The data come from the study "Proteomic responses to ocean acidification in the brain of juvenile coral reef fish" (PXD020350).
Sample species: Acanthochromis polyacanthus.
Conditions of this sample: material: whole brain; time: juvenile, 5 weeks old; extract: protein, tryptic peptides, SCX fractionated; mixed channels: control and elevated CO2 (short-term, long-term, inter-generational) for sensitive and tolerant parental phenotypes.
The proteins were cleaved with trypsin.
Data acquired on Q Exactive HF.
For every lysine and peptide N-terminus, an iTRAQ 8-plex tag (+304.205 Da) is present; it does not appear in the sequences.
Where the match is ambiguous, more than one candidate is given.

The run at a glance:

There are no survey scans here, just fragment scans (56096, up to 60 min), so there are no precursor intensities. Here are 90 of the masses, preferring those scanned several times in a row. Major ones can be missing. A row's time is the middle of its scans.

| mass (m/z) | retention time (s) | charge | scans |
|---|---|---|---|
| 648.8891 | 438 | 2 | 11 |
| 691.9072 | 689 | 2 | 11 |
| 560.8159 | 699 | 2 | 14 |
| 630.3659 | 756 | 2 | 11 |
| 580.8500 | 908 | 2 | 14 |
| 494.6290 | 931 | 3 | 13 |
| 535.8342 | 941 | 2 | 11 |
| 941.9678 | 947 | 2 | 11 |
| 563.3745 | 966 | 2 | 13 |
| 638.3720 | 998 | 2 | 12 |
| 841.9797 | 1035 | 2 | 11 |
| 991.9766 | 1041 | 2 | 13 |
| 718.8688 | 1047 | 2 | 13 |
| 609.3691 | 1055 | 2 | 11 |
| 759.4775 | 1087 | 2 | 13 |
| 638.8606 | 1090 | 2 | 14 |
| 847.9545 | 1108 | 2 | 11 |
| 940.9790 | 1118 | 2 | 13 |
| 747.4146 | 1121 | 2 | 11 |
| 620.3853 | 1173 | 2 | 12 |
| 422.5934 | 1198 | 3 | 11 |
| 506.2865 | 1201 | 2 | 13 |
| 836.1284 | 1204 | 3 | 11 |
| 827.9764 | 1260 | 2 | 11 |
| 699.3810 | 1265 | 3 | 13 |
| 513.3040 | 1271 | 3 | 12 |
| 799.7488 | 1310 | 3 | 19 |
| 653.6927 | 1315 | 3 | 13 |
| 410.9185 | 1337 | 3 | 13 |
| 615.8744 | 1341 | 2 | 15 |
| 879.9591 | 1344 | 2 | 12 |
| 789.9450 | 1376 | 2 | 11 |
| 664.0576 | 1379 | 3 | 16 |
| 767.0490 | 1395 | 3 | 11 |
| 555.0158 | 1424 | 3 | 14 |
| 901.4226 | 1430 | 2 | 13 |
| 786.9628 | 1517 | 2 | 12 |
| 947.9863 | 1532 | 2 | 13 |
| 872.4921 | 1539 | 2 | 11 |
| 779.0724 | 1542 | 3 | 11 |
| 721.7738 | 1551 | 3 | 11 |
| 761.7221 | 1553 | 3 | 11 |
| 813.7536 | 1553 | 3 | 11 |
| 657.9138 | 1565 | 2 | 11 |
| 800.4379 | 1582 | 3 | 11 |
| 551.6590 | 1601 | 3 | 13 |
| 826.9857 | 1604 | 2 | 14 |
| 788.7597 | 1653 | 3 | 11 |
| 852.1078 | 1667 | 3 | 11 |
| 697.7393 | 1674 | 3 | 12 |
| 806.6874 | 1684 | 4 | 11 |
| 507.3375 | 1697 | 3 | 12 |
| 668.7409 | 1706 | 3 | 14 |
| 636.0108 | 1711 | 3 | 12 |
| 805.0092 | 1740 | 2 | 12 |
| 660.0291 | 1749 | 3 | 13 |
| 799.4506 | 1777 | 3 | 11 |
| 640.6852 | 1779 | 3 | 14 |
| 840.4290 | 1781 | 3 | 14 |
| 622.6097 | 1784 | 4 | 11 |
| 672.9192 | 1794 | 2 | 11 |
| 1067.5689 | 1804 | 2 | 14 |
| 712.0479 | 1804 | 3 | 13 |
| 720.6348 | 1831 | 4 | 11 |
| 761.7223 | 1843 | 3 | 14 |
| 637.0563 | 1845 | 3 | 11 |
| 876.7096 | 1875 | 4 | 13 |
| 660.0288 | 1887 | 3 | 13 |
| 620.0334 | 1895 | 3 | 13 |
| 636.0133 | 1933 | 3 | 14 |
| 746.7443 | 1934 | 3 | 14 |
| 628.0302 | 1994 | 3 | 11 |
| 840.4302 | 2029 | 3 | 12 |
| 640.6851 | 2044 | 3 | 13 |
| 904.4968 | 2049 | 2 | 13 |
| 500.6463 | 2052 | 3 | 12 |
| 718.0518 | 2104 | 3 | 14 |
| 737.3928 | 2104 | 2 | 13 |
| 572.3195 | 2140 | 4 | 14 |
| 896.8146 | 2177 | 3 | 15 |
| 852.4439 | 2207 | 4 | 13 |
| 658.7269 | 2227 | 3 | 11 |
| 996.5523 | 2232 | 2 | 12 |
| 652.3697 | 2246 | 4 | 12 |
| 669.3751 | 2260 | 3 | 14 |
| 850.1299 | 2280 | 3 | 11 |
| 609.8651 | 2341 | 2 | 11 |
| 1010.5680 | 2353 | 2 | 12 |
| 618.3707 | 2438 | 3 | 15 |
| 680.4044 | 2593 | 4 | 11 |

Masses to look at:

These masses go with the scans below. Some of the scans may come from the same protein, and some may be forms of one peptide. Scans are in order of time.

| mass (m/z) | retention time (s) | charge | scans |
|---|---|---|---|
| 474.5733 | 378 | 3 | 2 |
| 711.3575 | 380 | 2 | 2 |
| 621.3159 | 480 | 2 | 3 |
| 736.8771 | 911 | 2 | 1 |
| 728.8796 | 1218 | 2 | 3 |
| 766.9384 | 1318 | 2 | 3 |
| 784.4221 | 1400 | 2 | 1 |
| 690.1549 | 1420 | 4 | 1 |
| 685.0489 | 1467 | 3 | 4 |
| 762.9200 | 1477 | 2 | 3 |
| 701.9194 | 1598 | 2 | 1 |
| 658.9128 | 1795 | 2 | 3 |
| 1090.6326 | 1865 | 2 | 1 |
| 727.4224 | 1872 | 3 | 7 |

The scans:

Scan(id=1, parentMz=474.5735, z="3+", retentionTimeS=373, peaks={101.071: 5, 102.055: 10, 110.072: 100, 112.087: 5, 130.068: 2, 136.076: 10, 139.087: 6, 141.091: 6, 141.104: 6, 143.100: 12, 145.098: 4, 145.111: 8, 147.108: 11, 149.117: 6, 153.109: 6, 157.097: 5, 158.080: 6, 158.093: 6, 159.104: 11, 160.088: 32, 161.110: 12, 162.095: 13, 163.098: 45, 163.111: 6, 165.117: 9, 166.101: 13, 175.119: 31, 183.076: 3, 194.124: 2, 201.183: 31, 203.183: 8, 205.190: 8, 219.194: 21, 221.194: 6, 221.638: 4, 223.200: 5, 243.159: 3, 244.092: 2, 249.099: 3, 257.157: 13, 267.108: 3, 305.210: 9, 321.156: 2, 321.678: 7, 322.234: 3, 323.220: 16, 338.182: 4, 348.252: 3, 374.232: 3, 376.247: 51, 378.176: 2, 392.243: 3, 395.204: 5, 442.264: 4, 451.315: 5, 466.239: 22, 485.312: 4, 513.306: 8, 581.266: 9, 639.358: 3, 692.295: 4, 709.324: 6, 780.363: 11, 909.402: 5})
What each peak is:
175.119  y1 +R
338.182  y2 +Y
395.204  y3 +G
466.239  y4 +A
581.266  y5 +D
709.324  y6 +Q
780.363  y7 +A
909.402  y8 +E
376.247  b1 +A
513.306  b2 +H
257.157  b2^2+
321.678  b3^2+ +E
158.093  y1-NH3
321.156  y2-NH3
378.176  y3-NH3
692.295  y6-NH3
348.252  a1
485.312  a2
244.092  internal QD
249.099  internal HE-H2O
267.108  internal HE
101.071  imm Q
102.055  imm E
110.072  imm H
112.087  imm R-NH3
136.076  imm Y
305.210  intact tag
Assignment: AHEAQDAGYR, very strong, 99%
From: Serine/threonine-protein phosphatase (A0A3Q1GWV1)

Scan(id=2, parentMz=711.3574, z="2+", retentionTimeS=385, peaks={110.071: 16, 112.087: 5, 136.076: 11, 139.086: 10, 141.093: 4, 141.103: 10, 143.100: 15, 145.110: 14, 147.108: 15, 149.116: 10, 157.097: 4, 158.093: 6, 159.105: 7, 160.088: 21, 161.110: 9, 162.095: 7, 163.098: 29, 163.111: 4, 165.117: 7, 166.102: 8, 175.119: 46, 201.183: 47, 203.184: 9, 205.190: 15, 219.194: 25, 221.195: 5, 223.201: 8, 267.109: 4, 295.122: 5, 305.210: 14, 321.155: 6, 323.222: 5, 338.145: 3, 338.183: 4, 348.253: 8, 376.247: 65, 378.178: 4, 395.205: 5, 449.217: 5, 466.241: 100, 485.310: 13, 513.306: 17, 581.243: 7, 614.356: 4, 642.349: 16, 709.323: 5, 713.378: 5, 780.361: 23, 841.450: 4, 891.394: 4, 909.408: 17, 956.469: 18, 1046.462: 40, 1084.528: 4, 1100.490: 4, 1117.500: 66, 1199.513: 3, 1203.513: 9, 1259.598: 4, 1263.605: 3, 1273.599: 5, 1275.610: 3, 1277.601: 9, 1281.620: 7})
Same neutral mass as scan 1, at another charge and at about the same time. Shared peaks include scan 1's b2, y1, y2, y3, y4, y6, y7 and y8.
What each peak is:
175.119  y1 +R
338.183  y2 +Y
395.205  y3 +G
466.241  y4 +A
709.323  y6 +QD
780.361  y7 +A
909.408  y8 +E
1046.462  y9 +H
376.247  b1 +A
513.306  b2 +H
642.349  b3 +E
713.378  b4 +A
841.450  b5 +Q
956.469  b6 +D
1084.528  b8 +AG
158.093  y1-NH3
321.155  y2-NH3
378.178  y3-NH3
449.217  y4-NH3
891.394  y8-H2O
348.253  a1
485.310  a2
614.356  a3
267.109  internal HE
338.145  internal HEA
110.071  imm H
112.087  imm R-NH3
136.076  imm Y
305.210  intact tag
Assignment: AHEAQDAGYR, very strong, 99%
From: Serine/threonine-protein phosphatase (A0A3Q1GWV1)

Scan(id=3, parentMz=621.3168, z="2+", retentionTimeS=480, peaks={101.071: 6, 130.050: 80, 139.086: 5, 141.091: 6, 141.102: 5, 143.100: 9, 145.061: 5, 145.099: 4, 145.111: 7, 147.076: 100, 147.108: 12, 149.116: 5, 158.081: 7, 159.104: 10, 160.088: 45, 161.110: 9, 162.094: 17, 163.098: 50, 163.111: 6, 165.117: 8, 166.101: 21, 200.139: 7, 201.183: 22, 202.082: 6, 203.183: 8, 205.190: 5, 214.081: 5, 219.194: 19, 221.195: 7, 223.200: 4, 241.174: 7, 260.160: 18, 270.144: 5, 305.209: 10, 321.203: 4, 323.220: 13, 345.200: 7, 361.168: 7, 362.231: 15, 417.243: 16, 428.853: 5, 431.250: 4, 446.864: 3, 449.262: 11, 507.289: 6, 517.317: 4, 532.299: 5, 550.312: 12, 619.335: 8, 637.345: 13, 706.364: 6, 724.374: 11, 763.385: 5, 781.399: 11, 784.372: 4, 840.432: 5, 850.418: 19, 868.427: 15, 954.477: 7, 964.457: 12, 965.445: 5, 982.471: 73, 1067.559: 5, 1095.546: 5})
What each peak is:
147.076  y1 +Q
260.160  y2 +I
362.231  b1 +G
449.262  b2 +S
550.312  b3 +T
637.345  b4 +S
724.374  b5 +S
781.399  b6 +G
868.427  b7 +S
982.471  b8 +N
1095.546  b9 +I
130.050  y1-NH3
431.250  b2-H2O
532.299  b3-H2O
619.335  b4-H2O
706.364  b5-H2O
763.385  b6-H2O
850.418  b7-H2O
964.457  b8-H2O
965.445  b8-NH3
840.432  a7
954.477  a8
1067.559  a9
145.061  internal SG
202.082  internal SN
101.071  imm Q
305.209  intact tag
Assignment: GSTSSGSNIQ, very strong, 99%
From: Serine/threonine-protein phosphatase (A0A3Q1GWV1)

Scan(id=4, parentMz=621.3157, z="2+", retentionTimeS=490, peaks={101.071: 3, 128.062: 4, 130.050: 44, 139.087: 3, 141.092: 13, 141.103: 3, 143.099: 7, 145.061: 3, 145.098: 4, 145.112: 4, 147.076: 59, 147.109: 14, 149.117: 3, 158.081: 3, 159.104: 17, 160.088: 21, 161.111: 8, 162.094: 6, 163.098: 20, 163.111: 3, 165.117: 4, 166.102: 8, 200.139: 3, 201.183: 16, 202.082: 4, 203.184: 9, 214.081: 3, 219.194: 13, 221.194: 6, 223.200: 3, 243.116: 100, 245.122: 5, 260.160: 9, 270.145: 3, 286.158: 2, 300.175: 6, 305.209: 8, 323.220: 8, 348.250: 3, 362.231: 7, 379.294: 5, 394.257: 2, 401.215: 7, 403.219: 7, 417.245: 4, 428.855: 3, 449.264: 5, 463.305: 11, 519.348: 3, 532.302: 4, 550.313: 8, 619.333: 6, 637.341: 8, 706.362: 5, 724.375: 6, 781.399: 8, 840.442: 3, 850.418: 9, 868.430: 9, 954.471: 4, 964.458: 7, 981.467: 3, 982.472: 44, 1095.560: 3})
The same precursor as scan 3 and at about the same time. Recurring here: that scan's b4, b5, b6, b7, b8, b9, y1 and y2.
What each peak is:
147.076  y1 +Q
260.160  y2 +I
362.231  b1 +G
449.264  b2 +S
550.313  b3 +T
637.341  b4 +S
724.375  b5 +S
781.399  b6 +G
868.430  b7 +S
982.472  b8 +N
1095.560  b9 +I
130.050  y1-NH3
532.302  b3-H2O
619.333  b4-H2O
706.362  b5-H2O
850.418  b7-H2O
964.458  b8-H2O
954.471  a8
101.071  imm Q
Assignment: GSTSSGSNIQ, very strong, 99%
From: Serine/threonine-protein phosphatase (A0A3Q1GWV1)

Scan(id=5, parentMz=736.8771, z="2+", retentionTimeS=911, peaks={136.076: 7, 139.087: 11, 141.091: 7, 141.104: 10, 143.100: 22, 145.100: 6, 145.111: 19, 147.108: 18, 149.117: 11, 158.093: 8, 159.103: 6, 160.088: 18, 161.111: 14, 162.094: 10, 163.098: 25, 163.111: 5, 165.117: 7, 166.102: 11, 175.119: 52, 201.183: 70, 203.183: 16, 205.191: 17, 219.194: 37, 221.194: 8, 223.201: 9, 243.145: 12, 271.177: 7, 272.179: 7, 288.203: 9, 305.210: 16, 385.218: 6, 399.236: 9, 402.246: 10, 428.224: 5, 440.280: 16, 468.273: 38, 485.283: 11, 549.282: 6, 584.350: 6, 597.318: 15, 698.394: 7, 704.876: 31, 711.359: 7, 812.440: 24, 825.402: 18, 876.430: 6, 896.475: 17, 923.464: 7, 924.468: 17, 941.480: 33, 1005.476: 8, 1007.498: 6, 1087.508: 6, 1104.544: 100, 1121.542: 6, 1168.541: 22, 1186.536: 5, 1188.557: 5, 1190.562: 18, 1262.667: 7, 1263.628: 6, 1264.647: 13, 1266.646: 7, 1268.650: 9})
What each peak is:
175.119  y1 +R
288.203  y2 +I
402.246  y3 +N
549.282  y4 +M[+15.9949]
876.430  y7 +NNV
1005.476  y8 +E
468.273  b1 +Y
597.318  b2 +E
711.359  b3 +N
825.402  b4 +N
924.468  b5 +V
158.093  y1-NH3
271.177  y2-NH3
385.218  y3-NH3
485.283  y4-CH4SO
584.350  y5-CH4SO
698.394  y6-CH4SO
812.440  y7-CH4SO
941.480  y8-CH4SO
1168.541  b7-NH3
440.280  a1
896.475  a5
704.876  prec-CH4SO^2+
136.076  imm Y
305.210  intact tag
Assignment: YENNVM[+15.9949]NIR, very strong, 99%
From: Serine/threonine-protein phosphatase (A0A3Q1GWV1)

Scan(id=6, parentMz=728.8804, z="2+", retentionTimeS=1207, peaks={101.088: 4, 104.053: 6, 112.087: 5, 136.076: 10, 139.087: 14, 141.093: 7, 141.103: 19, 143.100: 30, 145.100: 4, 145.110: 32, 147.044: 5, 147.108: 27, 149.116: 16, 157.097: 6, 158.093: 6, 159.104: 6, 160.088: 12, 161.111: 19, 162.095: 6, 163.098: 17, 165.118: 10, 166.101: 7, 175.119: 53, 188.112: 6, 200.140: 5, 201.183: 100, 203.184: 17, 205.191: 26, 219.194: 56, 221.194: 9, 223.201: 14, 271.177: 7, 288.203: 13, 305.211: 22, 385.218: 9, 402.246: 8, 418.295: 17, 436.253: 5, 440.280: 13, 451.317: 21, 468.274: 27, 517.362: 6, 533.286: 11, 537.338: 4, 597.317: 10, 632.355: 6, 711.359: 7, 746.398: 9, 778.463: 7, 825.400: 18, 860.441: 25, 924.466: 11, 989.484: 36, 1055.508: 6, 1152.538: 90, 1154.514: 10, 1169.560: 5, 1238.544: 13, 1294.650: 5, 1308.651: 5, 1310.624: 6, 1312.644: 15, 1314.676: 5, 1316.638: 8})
Relative to scan 5, this peptide measures about 15.99 Da lighter. Recurring here: that scan's b1, b2, b3, b4, b5, y1, y2 and y3. Moved by the same mass: that scan's y4 to 533.286, y7 to 860.441, y8 to 989.484.
What each peak is:
175.119  y1 +R
288.203  y2 +I
402.246  y3 +N
533.286  y4 +M
632.355  y5 +V
746.398  y6 +N
860.441  y7 +N
989.484  y8 +E
468.274  b1 +Y
597.317  b2 +E
711.359  b3 +N
825.400  b4 +N
924.466  b5 +V
1055.508  b6 +M
1169.560  b7 +N
158.093  y1-NH3
271.177  y2-NH3
385.218  y3-NH3
1152.538  b7-NH3
440.280  a1
104.053  imm M
112.087  imm R-NH3
136.076  imm Y
305.211  intact tag
Assignment: YENNVMNIR, very strong, 99%
From: Serine/threonine-protein phosphatase (A0A3Q1GWV1)

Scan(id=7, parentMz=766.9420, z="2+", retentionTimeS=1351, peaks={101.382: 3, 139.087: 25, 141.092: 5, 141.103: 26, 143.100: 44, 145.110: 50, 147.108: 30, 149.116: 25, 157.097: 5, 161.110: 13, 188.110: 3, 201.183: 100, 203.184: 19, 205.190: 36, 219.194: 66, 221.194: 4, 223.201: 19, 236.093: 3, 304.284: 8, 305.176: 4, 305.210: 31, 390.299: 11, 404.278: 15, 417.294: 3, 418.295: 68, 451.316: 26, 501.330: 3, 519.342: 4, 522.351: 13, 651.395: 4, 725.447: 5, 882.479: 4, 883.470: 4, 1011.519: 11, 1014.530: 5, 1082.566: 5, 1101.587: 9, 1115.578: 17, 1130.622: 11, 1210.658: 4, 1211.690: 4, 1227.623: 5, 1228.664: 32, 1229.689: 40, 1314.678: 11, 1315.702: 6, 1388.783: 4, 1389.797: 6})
What each peak is:
451.316  y1 +K
522.351  y2 +A
651.395  y3 +E
1014.530  y6 +SFE
1115.578  y7 +T
418.295  b1 +I
519.342  b2 +T
882.479  b5 +SFE
1011.519  b6 +E
1082.566  b7 +A
501.330  b2-H2O
390.299  a1
305.210  intact tag
Assignment: ITSFEEAK, very strong, 99%
From: Serine/threonine-protein phosphatase (A0A3Q1GWV1)

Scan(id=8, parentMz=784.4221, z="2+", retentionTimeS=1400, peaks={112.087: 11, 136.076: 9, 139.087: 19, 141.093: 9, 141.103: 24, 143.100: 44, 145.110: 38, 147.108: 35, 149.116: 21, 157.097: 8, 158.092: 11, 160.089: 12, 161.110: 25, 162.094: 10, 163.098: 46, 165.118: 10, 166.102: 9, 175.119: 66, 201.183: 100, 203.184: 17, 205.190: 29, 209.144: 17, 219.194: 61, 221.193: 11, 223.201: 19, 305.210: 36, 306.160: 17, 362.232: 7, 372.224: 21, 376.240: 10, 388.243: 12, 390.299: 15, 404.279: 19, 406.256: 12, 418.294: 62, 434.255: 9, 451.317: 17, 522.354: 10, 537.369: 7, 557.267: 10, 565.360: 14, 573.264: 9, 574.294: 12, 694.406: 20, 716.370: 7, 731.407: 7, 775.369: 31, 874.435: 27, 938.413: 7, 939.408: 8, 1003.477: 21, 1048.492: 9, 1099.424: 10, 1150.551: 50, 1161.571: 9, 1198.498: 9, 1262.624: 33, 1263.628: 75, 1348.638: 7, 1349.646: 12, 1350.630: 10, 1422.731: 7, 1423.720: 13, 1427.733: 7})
What each peak is:
175.119  y1 +R
574.294  y5
775.369  y8 +GGS
874.435  y9 +V
1003.477  y10 +E
1150.551  y11 +F
418.294  b1 +L
565.360  b2 +F
694.406  b3 +E
158.092  y1-NH3
557.267  y5-NH3
390.299  a1
537.369  a2
112.087  imm R-NH3
305.210  intact tag
Assignment: LFEVGGSPSNTR, very strong, 99%
From: a variant or close relative of Serine/threonine-protein phosphatase (A0A3Q1GWV1)

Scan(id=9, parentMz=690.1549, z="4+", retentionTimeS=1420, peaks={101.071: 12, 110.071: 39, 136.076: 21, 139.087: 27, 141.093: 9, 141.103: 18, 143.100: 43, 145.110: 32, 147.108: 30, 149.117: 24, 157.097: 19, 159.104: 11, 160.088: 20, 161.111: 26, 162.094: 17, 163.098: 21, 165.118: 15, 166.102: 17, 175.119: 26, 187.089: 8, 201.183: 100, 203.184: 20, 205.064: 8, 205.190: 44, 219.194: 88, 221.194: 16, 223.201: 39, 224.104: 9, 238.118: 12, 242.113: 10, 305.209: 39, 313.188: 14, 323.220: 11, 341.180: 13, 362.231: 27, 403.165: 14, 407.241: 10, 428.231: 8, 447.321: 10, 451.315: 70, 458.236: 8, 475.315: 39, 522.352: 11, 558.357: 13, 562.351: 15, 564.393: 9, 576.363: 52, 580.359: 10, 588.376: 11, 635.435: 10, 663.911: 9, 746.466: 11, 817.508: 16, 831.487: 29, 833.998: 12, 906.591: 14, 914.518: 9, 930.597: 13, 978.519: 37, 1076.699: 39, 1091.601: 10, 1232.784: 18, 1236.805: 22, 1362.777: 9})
What each peak is:
451.315  y1 +K
580.359  y2 +E
663.911  y7^2+
833.998  y11^2+
362.231  b1 +G
475.315  b2 +L
576.363  b3 +T
831.487  b6 +PTG
978.519  b7 +M[+15.9949]
1091.601  b8 +L
562.351  y2-H2O
558.357  b3-H2O
914.518  b7-CH4SO
447.321  a2
224.104  internal PSG-H2O
242.113  internal PSG
341.180  internal PSGV
403.165  internal PTGM[+15.9949]
305.209  intact tag
Assignment: GLTPTGM[+15.9949]LPSGVLSGGKEK, very strong, 99%
From: Serine/threonine-protein phosphatase (A0A3Q1GWV1)

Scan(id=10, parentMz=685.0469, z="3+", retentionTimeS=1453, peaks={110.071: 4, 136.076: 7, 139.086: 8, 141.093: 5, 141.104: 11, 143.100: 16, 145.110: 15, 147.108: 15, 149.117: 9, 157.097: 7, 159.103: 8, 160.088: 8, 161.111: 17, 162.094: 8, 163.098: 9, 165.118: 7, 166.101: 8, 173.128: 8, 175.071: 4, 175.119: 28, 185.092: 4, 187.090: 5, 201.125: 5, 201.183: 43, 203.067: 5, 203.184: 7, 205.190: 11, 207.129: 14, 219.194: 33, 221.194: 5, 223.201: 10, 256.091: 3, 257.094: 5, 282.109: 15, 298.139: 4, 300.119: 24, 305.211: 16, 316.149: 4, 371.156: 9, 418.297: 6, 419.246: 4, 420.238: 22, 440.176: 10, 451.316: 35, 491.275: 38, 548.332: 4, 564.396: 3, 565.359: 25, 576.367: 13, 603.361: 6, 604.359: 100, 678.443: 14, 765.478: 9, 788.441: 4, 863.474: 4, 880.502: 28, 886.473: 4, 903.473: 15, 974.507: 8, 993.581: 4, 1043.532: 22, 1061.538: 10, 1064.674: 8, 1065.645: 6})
What each peak is:
451.316  y1 +K
565.359  y2 +N
678.443  y3 +L
765.478  y4 +S
420.238  b1 +D
491.275  b2 +A
604.359  b3 +L
788.441  b5 +PS
903.473  b6 +D
974.507  b7 +A
1061.538  b8 +S
548.332  y2-NH3
1043.532  b8-H2O
576.367  a3
282.109  internal PSD-H2O
300.119  internal PSD
371.156  internal PSDA
305.211  intact tag
Assignment: DALPSDASLNSLNK, very strong, 99%
From: Serine/threonine-protein phosphatase (A0A3Q1GWV1)

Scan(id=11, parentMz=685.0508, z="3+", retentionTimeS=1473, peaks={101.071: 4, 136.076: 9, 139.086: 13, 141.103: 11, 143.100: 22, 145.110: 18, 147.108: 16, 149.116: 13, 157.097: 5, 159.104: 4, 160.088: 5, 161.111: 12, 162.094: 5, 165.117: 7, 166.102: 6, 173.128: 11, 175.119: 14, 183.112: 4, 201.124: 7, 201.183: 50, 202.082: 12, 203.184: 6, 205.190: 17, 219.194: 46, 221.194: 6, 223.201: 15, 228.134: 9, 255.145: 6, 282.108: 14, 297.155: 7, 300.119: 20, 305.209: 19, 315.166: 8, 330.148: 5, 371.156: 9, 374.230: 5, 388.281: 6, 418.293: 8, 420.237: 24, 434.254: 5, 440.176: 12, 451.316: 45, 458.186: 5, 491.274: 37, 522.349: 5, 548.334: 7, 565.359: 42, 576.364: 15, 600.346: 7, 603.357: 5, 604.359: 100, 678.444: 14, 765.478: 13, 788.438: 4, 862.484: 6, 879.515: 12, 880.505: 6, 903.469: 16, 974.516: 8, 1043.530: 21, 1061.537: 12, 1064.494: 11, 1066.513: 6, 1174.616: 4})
The same precursor as scan 10 and at about the same time. Shared peaks include that scan's b5, b6, b7, b8, y1, y2, y3 and y4.
What each peak is:
451.316  y1 +K
565.359  y2 +N
678.444  y3 +L
765.478  y4 +S
879.515  y5 +N
420.237  b1 +D
491.274  b2 +A
604.359  b3 +L
788.438  b5 +PS
903.469  b6 +D
974.516  b7 +A
1061.537  b8 +S
1174.616  b9 +L
548.334  y2-NH3
862.484  y5-NH3
1043.530  b8-H2O
576.364  a3
173.128  internal SL-CO
183.112  internal SL-H2O
201.124  internal SL
202.082  internal NS
228.134  internal LN
282.108  internal PSD-H2O
297.155  internal SLN-H2O
300.119  internal PSD
315.166  internal SLN
371.156  internal PSDA
458.186  internal PSDAS
305.209  intact tag
Assignment: DALPSDASLNSLNK, very strong, 99%
From: Serine/threonine-protein phosphatase (A0A3Q1GWV1)

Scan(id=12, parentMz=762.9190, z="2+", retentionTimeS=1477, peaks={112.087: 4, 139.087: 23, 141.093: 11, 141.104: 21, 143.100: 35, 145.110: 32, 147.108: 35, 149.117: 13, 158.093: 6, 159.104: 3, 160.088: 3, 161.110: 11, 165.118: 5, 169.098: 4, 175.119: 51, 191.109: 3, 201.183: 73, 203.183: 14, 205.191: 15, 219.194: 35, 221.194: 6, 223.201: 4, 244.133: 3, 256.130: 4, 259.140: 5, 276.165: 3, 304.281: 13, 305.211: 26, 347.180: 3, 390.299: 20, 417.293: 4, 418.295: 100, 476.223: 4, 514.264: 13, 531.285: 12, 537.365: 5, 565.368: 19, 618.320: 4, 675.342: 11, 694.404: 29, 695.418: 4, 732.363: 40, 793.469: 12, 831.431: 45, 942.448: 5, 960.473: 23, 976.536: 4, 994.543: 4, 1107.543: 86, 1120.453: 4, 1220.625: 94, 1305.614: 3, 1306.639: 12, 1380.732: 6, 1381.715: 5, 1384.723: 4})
What each peak is:
175.119  y1 +R
276.165  y2 +T
531.285  y5 +PAS
618.320  y6 +S
675.342  y7 +G
732.363  y8 +G
831.431  y9 +V
960.473  y10 +E
1107.543  y11 +F
418.295  b1 +L
565.368  b2 +F
694.404  b3 +E
793.469  b4 +V
994.543  b7 +GGS
158.093  y1-NH3
259.140  y2-NH3
514.264  y5-NH3
942.448  y10-H2O
976.536  b7-H2O
390.299  a1
537.365  a2
141.104  internal PA-CO
169.098  internal PA
256.130  internal SPA
112.087  imm R-NH3
305.211  intact tag
Assignment: LFEVGGSPASTR, very strong, 99%
From: Serine/threonine-protein phosphatase (A0A3Q1GWV1)

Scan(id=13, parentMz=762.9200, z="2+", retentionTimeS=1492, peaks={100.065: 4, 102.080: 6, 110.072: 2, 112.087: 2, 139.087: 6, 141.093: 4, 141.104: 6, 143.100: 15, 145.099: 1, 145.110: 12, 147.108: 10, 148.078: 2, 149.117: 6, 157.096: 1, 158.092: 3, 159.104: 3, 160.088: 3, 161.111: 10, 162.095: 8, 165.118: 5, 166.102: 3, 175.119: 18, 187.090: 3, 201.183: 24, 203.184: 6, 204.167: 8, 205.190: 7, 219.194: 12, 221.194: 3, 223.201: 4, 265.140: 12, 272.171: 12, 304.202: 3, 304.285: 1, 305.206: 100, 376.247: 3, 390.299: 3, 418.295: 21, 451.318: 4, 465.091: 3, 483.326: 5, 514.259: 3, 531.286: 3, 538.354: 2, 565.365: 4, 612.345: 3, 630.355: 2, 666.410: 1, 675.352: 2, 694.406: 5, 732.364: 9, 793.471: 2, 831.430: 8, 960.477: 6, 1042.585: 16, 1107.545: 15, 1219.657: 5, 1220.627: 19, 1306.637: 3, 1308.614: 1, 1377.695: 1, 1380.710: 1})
The same precursor as scan 12 and at about the same time. The peaks in common include scan 12's b4, y1, y5, y7, y8, y9, y10 and y11.
What each peak is:
175.119  y1 +R
531.286  y5
675.352  y7 +GS
732.364  y8 +G
831.430  y9 +V
960.477  y10 +E
1107.545  y11 +F
418.295  b1 +L
565.365  b2 +F
694.406  b3 +E
793.471  b4 +V
158.092  y1-NH3
514.259  y5-NH3
390.299  a1
666.410  a3
112.087  imm R-NH3
Assignment: LFEVGGSPASTR, very strong, 99%
From: Serine/threonine-protein phosphatase (A0A3Q1GWV1)

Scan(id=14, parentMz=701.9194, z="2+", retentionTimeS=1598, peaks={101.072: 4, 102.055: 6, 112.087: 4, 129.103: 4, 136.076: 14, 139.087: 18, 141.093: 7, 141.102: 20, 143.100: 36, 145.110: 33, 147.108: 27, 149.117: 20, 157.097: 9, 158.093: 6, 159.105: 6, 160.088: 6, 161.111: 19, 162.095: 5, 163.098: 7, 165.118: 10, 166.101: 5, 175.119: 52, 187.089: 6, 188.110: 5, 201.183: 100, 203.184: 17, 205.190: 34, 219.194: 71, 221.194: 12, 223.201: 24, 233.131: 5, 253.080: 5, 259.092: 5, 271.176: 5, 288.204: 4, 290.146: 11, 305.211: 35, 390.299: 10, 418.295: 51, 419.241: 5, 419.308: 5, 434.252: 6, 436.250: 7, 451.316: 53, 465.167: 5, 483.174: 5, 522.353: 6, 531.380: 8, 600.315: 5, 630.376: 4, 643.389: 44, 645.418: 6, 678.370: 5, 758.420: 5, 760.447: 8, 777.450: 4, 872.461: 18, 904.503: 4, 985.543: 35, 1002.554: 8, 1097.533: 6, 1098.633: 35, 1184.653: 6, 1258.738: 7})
What each peak is:
175.119  y1 +R
288.204  y2 +L
643.389  y6
758.420  y7 +D
872.461  y8 +N
985.543  y9 +I
418.295  b1 +I
531.380  b2 +I
645.418  b3 +N
760.447  b4 +D
1002.554  b7 +GAN
158.093  y1-NH3
271.176  y2-NH3
390.299  a1
112.087  imm R-NH3
305.211  intact tag
Assignment: IINDGANILR, very strong, 99%
From: a variant or close relative of Serine/threonine-protein phosphatase (A0A3Q1GWV1)

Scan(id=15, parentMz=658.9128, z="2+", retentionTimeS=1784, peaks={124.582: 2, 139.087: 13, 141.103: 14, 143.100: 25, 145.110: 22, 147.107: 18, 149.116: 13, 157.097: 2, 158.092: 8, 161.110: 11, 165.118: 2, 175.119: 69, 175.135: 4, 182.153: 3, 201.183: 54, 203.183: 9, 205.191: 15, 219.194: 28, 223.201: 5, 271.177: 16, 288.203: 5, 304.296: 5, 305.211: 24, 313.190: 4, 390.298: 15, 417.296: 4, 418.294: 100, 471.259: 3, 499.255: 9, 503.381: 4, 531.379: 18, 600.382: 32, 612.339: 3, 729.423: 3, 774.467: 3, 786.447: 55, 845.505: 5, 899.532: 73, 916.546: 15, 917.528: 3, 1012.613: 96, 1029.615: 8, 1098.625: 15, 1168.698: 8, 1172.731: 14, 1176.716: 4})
What each peak is:
175.119  y1 +R
288.203  y2 +L
600.382  y6
729.423  y7 +E
786.447  y8 +G
899.532  y9 +I
418.294  b1 +L
531.379  b2 +I
774.467  b5 +GEG
845.505  b6 +A
916.546  b7 +A
1029.615  b8 +I
158.092  y1-NH3
271.177  y2-NH3
390.298  a1
503.381  a2
305.211  intact tag
Assignment: LIGEGAAILR, very strong, 99%
From: Serine/threonine-protein phosphatase (A0A3Q1GWV1)

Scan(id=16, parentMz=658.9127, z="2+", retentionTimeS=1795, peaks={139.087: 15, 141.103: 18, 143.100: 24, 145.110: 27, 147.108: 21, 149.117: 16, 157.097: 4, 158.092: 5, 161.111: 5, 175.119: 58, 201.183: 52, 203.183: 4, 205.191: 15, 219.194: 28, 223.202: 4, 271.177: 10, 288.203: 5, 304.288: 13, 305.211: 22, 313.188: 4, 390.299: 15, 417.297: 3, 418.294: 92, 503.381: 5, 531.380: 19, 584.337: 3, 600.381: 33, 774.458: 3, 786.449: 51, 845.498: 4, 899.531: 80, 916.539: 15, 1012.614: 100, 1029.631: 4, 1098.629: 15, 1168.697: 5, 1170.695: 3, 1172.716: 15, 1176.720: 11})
The same precursor as scan 15 and at about the same time. The peaks in common include scan 15's b6, b7, b8, y1, y2, y6, y8 and y9.
What each peak is:
175.119  y1 +R
288.203  y2 +L
600.381  y6
786.449  y8 +GE
899.531  y9 +I
418.294  b1 +L
531.380  b2 +I
774.458  b5 +GEG
845.498  b6 +A
916.539  b7 +A
1029.631  b8 +I
158.092  y1-NH3
271.177  y2-NH3
390.299  a1
503.381  a2
313.188  internal GAAI
305.211  intact tag
Assignment: LIGEGAAILR, very strong, 99%
From: Serine/threonine-protein phosphatase (A0A3Q1GWV1)

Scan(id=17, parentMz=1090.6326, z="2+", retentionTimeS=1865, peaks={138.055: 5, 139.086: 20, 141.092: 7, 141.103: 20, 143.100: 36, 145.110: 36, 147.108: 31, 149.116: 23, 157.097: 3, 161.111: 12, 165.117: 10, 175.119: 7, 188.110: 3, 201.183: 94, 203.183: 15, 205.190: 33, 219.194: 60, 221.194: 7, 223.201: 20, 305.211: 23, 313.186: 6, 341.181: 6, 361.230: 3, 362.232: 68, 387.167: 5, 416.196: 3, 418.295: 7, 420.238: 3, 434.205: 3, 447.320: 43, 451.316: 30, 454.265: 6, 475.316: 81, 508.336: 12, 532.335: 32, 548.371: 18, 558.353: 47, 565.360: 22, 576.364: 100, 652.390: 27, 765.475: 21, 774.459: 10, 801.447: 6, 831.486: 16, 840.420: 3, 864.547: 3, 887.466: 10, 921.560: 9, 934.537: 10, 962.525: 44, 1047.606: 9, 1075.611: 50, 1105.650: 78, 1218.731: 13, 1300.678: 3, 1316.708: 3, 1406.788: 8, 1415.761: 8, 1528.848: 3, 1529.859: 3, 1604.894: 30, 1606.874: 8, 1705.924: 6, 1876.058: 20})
Against scan 9, the neutral mass is about 577.34 Da lighter. The peaks in common include scan 9's b1, b2, b3, b6 and y1.
What each peak is:
451.316  y1 +K
508.336  y2 +G
565.360  y3 +G
652.390  y4 +S
765.475  y5 +L
864.547  y6 +V
921.560  y7 +G
1105.650  y9 +PS
1218.731  y10 +L
1406.788  y12 +GM
1604.894  y14 +PT
1705.924  y15 +T
362.232  b1 +G
475.316  b2 +L
576.364  b3 +T
774.459  b5 +PT
831.486  b6 +G
962.525  b7 +M
1075.611  b8 +L
1316.708  b11 +PSG
1415.761  b12 +V
1528.848  b13 +L
558.353  b3-H2O
447.320  a2
548.371  a3
1047.606  a8
157.097  internal GV
341.181  internal PSGV
387.167  internal PTGM
454.265  internal PSGVL
305.211  intact tag
1529.859  b13 isotope
Assignment: GLTPTGMLPSGVLSGGK, very strong, 99%
From: Serine/threonine-protein phosphatase (A0A3Q1GWV1)

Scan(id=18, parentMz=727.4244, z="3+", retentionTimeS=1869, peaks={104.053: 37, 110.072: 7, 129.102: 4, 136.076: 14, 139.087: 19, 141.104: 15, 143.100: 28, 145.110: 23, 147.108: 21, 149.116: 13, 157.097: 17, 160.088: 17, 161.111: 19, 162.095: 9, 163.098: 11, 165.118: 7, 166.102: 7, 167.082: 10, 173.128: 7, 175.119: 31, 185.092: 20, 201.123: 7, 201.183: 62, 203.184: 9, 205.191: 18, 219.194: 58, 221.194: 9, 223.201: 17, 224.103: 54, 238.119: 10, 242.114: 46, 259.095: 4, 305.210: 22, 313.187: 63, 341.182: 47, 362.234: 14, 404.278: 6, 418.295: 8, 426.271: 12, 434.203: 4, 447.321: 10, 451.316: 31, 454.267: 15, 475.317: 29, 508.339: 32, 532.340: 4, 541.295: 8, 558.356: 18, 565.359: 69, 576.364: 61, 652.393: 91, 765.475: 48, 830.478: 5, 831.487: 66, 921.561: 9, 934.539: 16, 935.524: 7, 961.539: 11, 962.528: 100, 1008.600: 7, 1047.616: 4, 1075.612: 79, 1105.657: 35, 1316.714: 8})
Same neutral mass as scan 17, at another charge and at about the same time. The peaks in common include scan 17's b11, y1, y2, y3, y4, y5, y7 and y9.
What each peak is:
451.316  y1 +K
508.339  y2 +G
565.359  y3 +G
652.393  y4 +S
765.475  y5 +L
921.561  y7 +GV
1008.600  y8 +S
1105.657  y9 +P
362.234  b1 +G
475.317  b2 +L
576.364  b3 +T
831.487  b6 +PTG
962.528  b7 +M
1075.612  b8 +L
1316.714  b11 +PSG
558.356  b3-H2O
447.321  a2
1047.616  a8
129.102  internal GV-CO
157.097  internal GV
167.082  internal PS-H2O
173.128  internal LS-CO
185.092  internal PS
201.123  internal LS
224.103  internal PSG-H2O
242.114  internal PSG
341.182  internal PSGV
454.267  internal PSGVL
541.295  internal PSGVLS
104.053  imm M
305.210  intact tag
Assignment: GLTPTGMLPSGVLSGGK, very strong, 99%
From: Serine/threonine-protein phosphatase (A0A3Q1GWV1)

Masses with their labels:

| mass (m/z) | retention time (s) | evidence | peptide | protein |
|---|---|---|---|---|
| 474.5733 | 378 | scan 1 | AHEAQDAGYR | Serine/threonine-protein phosphatase (A0A3Q1GWV1) |
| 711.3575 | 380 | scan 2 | AHEAQDAGYR | Serine/threonine-protein phosphatase (A0A3Q1GWV1) |
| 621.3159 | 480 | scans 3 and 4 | GSTSSGSNIQ | Serine/threonine-protein phosphatase (A0A3Q1GWV1) |
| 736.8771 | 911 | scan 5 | YENNVM[+15.9949]NIR | Serine/threonine-protein phosphatase (A0A3Q1GWV1) |
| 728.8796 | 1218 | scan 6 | YENNVMNIR | Serine/threonine-protein phosphatase (A0A3Q1GWV1) |
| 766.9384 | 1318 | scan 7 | ITSFEEAK | Serine/threonine-protein phosphatase (A0A3Q1GWV1) |
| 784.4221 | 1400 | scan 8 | LFEVGGSPSNTR | a variant or close relative of Serine/threonine-protein phosphatase (A0A3Q1GWV1) |
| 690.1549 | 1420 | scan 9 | GLTPTGM[+15.9949]LPSGVLSGGKEK | Serine/threonine-protein phosphatase (A0A3Q1GWV1) |
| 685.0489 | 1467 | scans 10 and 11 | DALPSDASLNSLNK | Serine/threonine-protein phosphatase (A0A3Q1GWV1) |
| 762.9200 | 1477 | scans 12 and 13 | LFEVGGSPASTR | Serine/threonine-protein phosphatase (A0A3Q1GWV1) |
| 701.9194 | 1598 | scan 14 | IINDGANILR | a variant or close relative of Serine/threonine-protein phosphatase (A0A3Q1GWV1) |
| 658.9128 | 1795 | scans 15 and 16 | LIGEGAAILR | Serine/threonine-protein phosphatase (A0A3Q1GWV1) |
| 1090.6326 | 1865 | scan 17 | GLTPTGMLPSGVLSGGK | Serine/threonine-protein phosphatase (A0A3Q1GWV1) |
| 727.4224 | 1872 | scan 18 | GLTPTGMLPSGVLSGGK | Serine/threonine-protein phosphatase (A0A3Q1GWV1) |

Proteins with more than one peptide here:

- Scans 1, 2, 3, 4, 5, 6, 7, 8, 9, 10, 11, 12, 13, 14, 15, 16, 17 and 18: 11 peptides of Serine/threonine-protein phosphatase (A0A3Q1GWV1) or of its close relatives.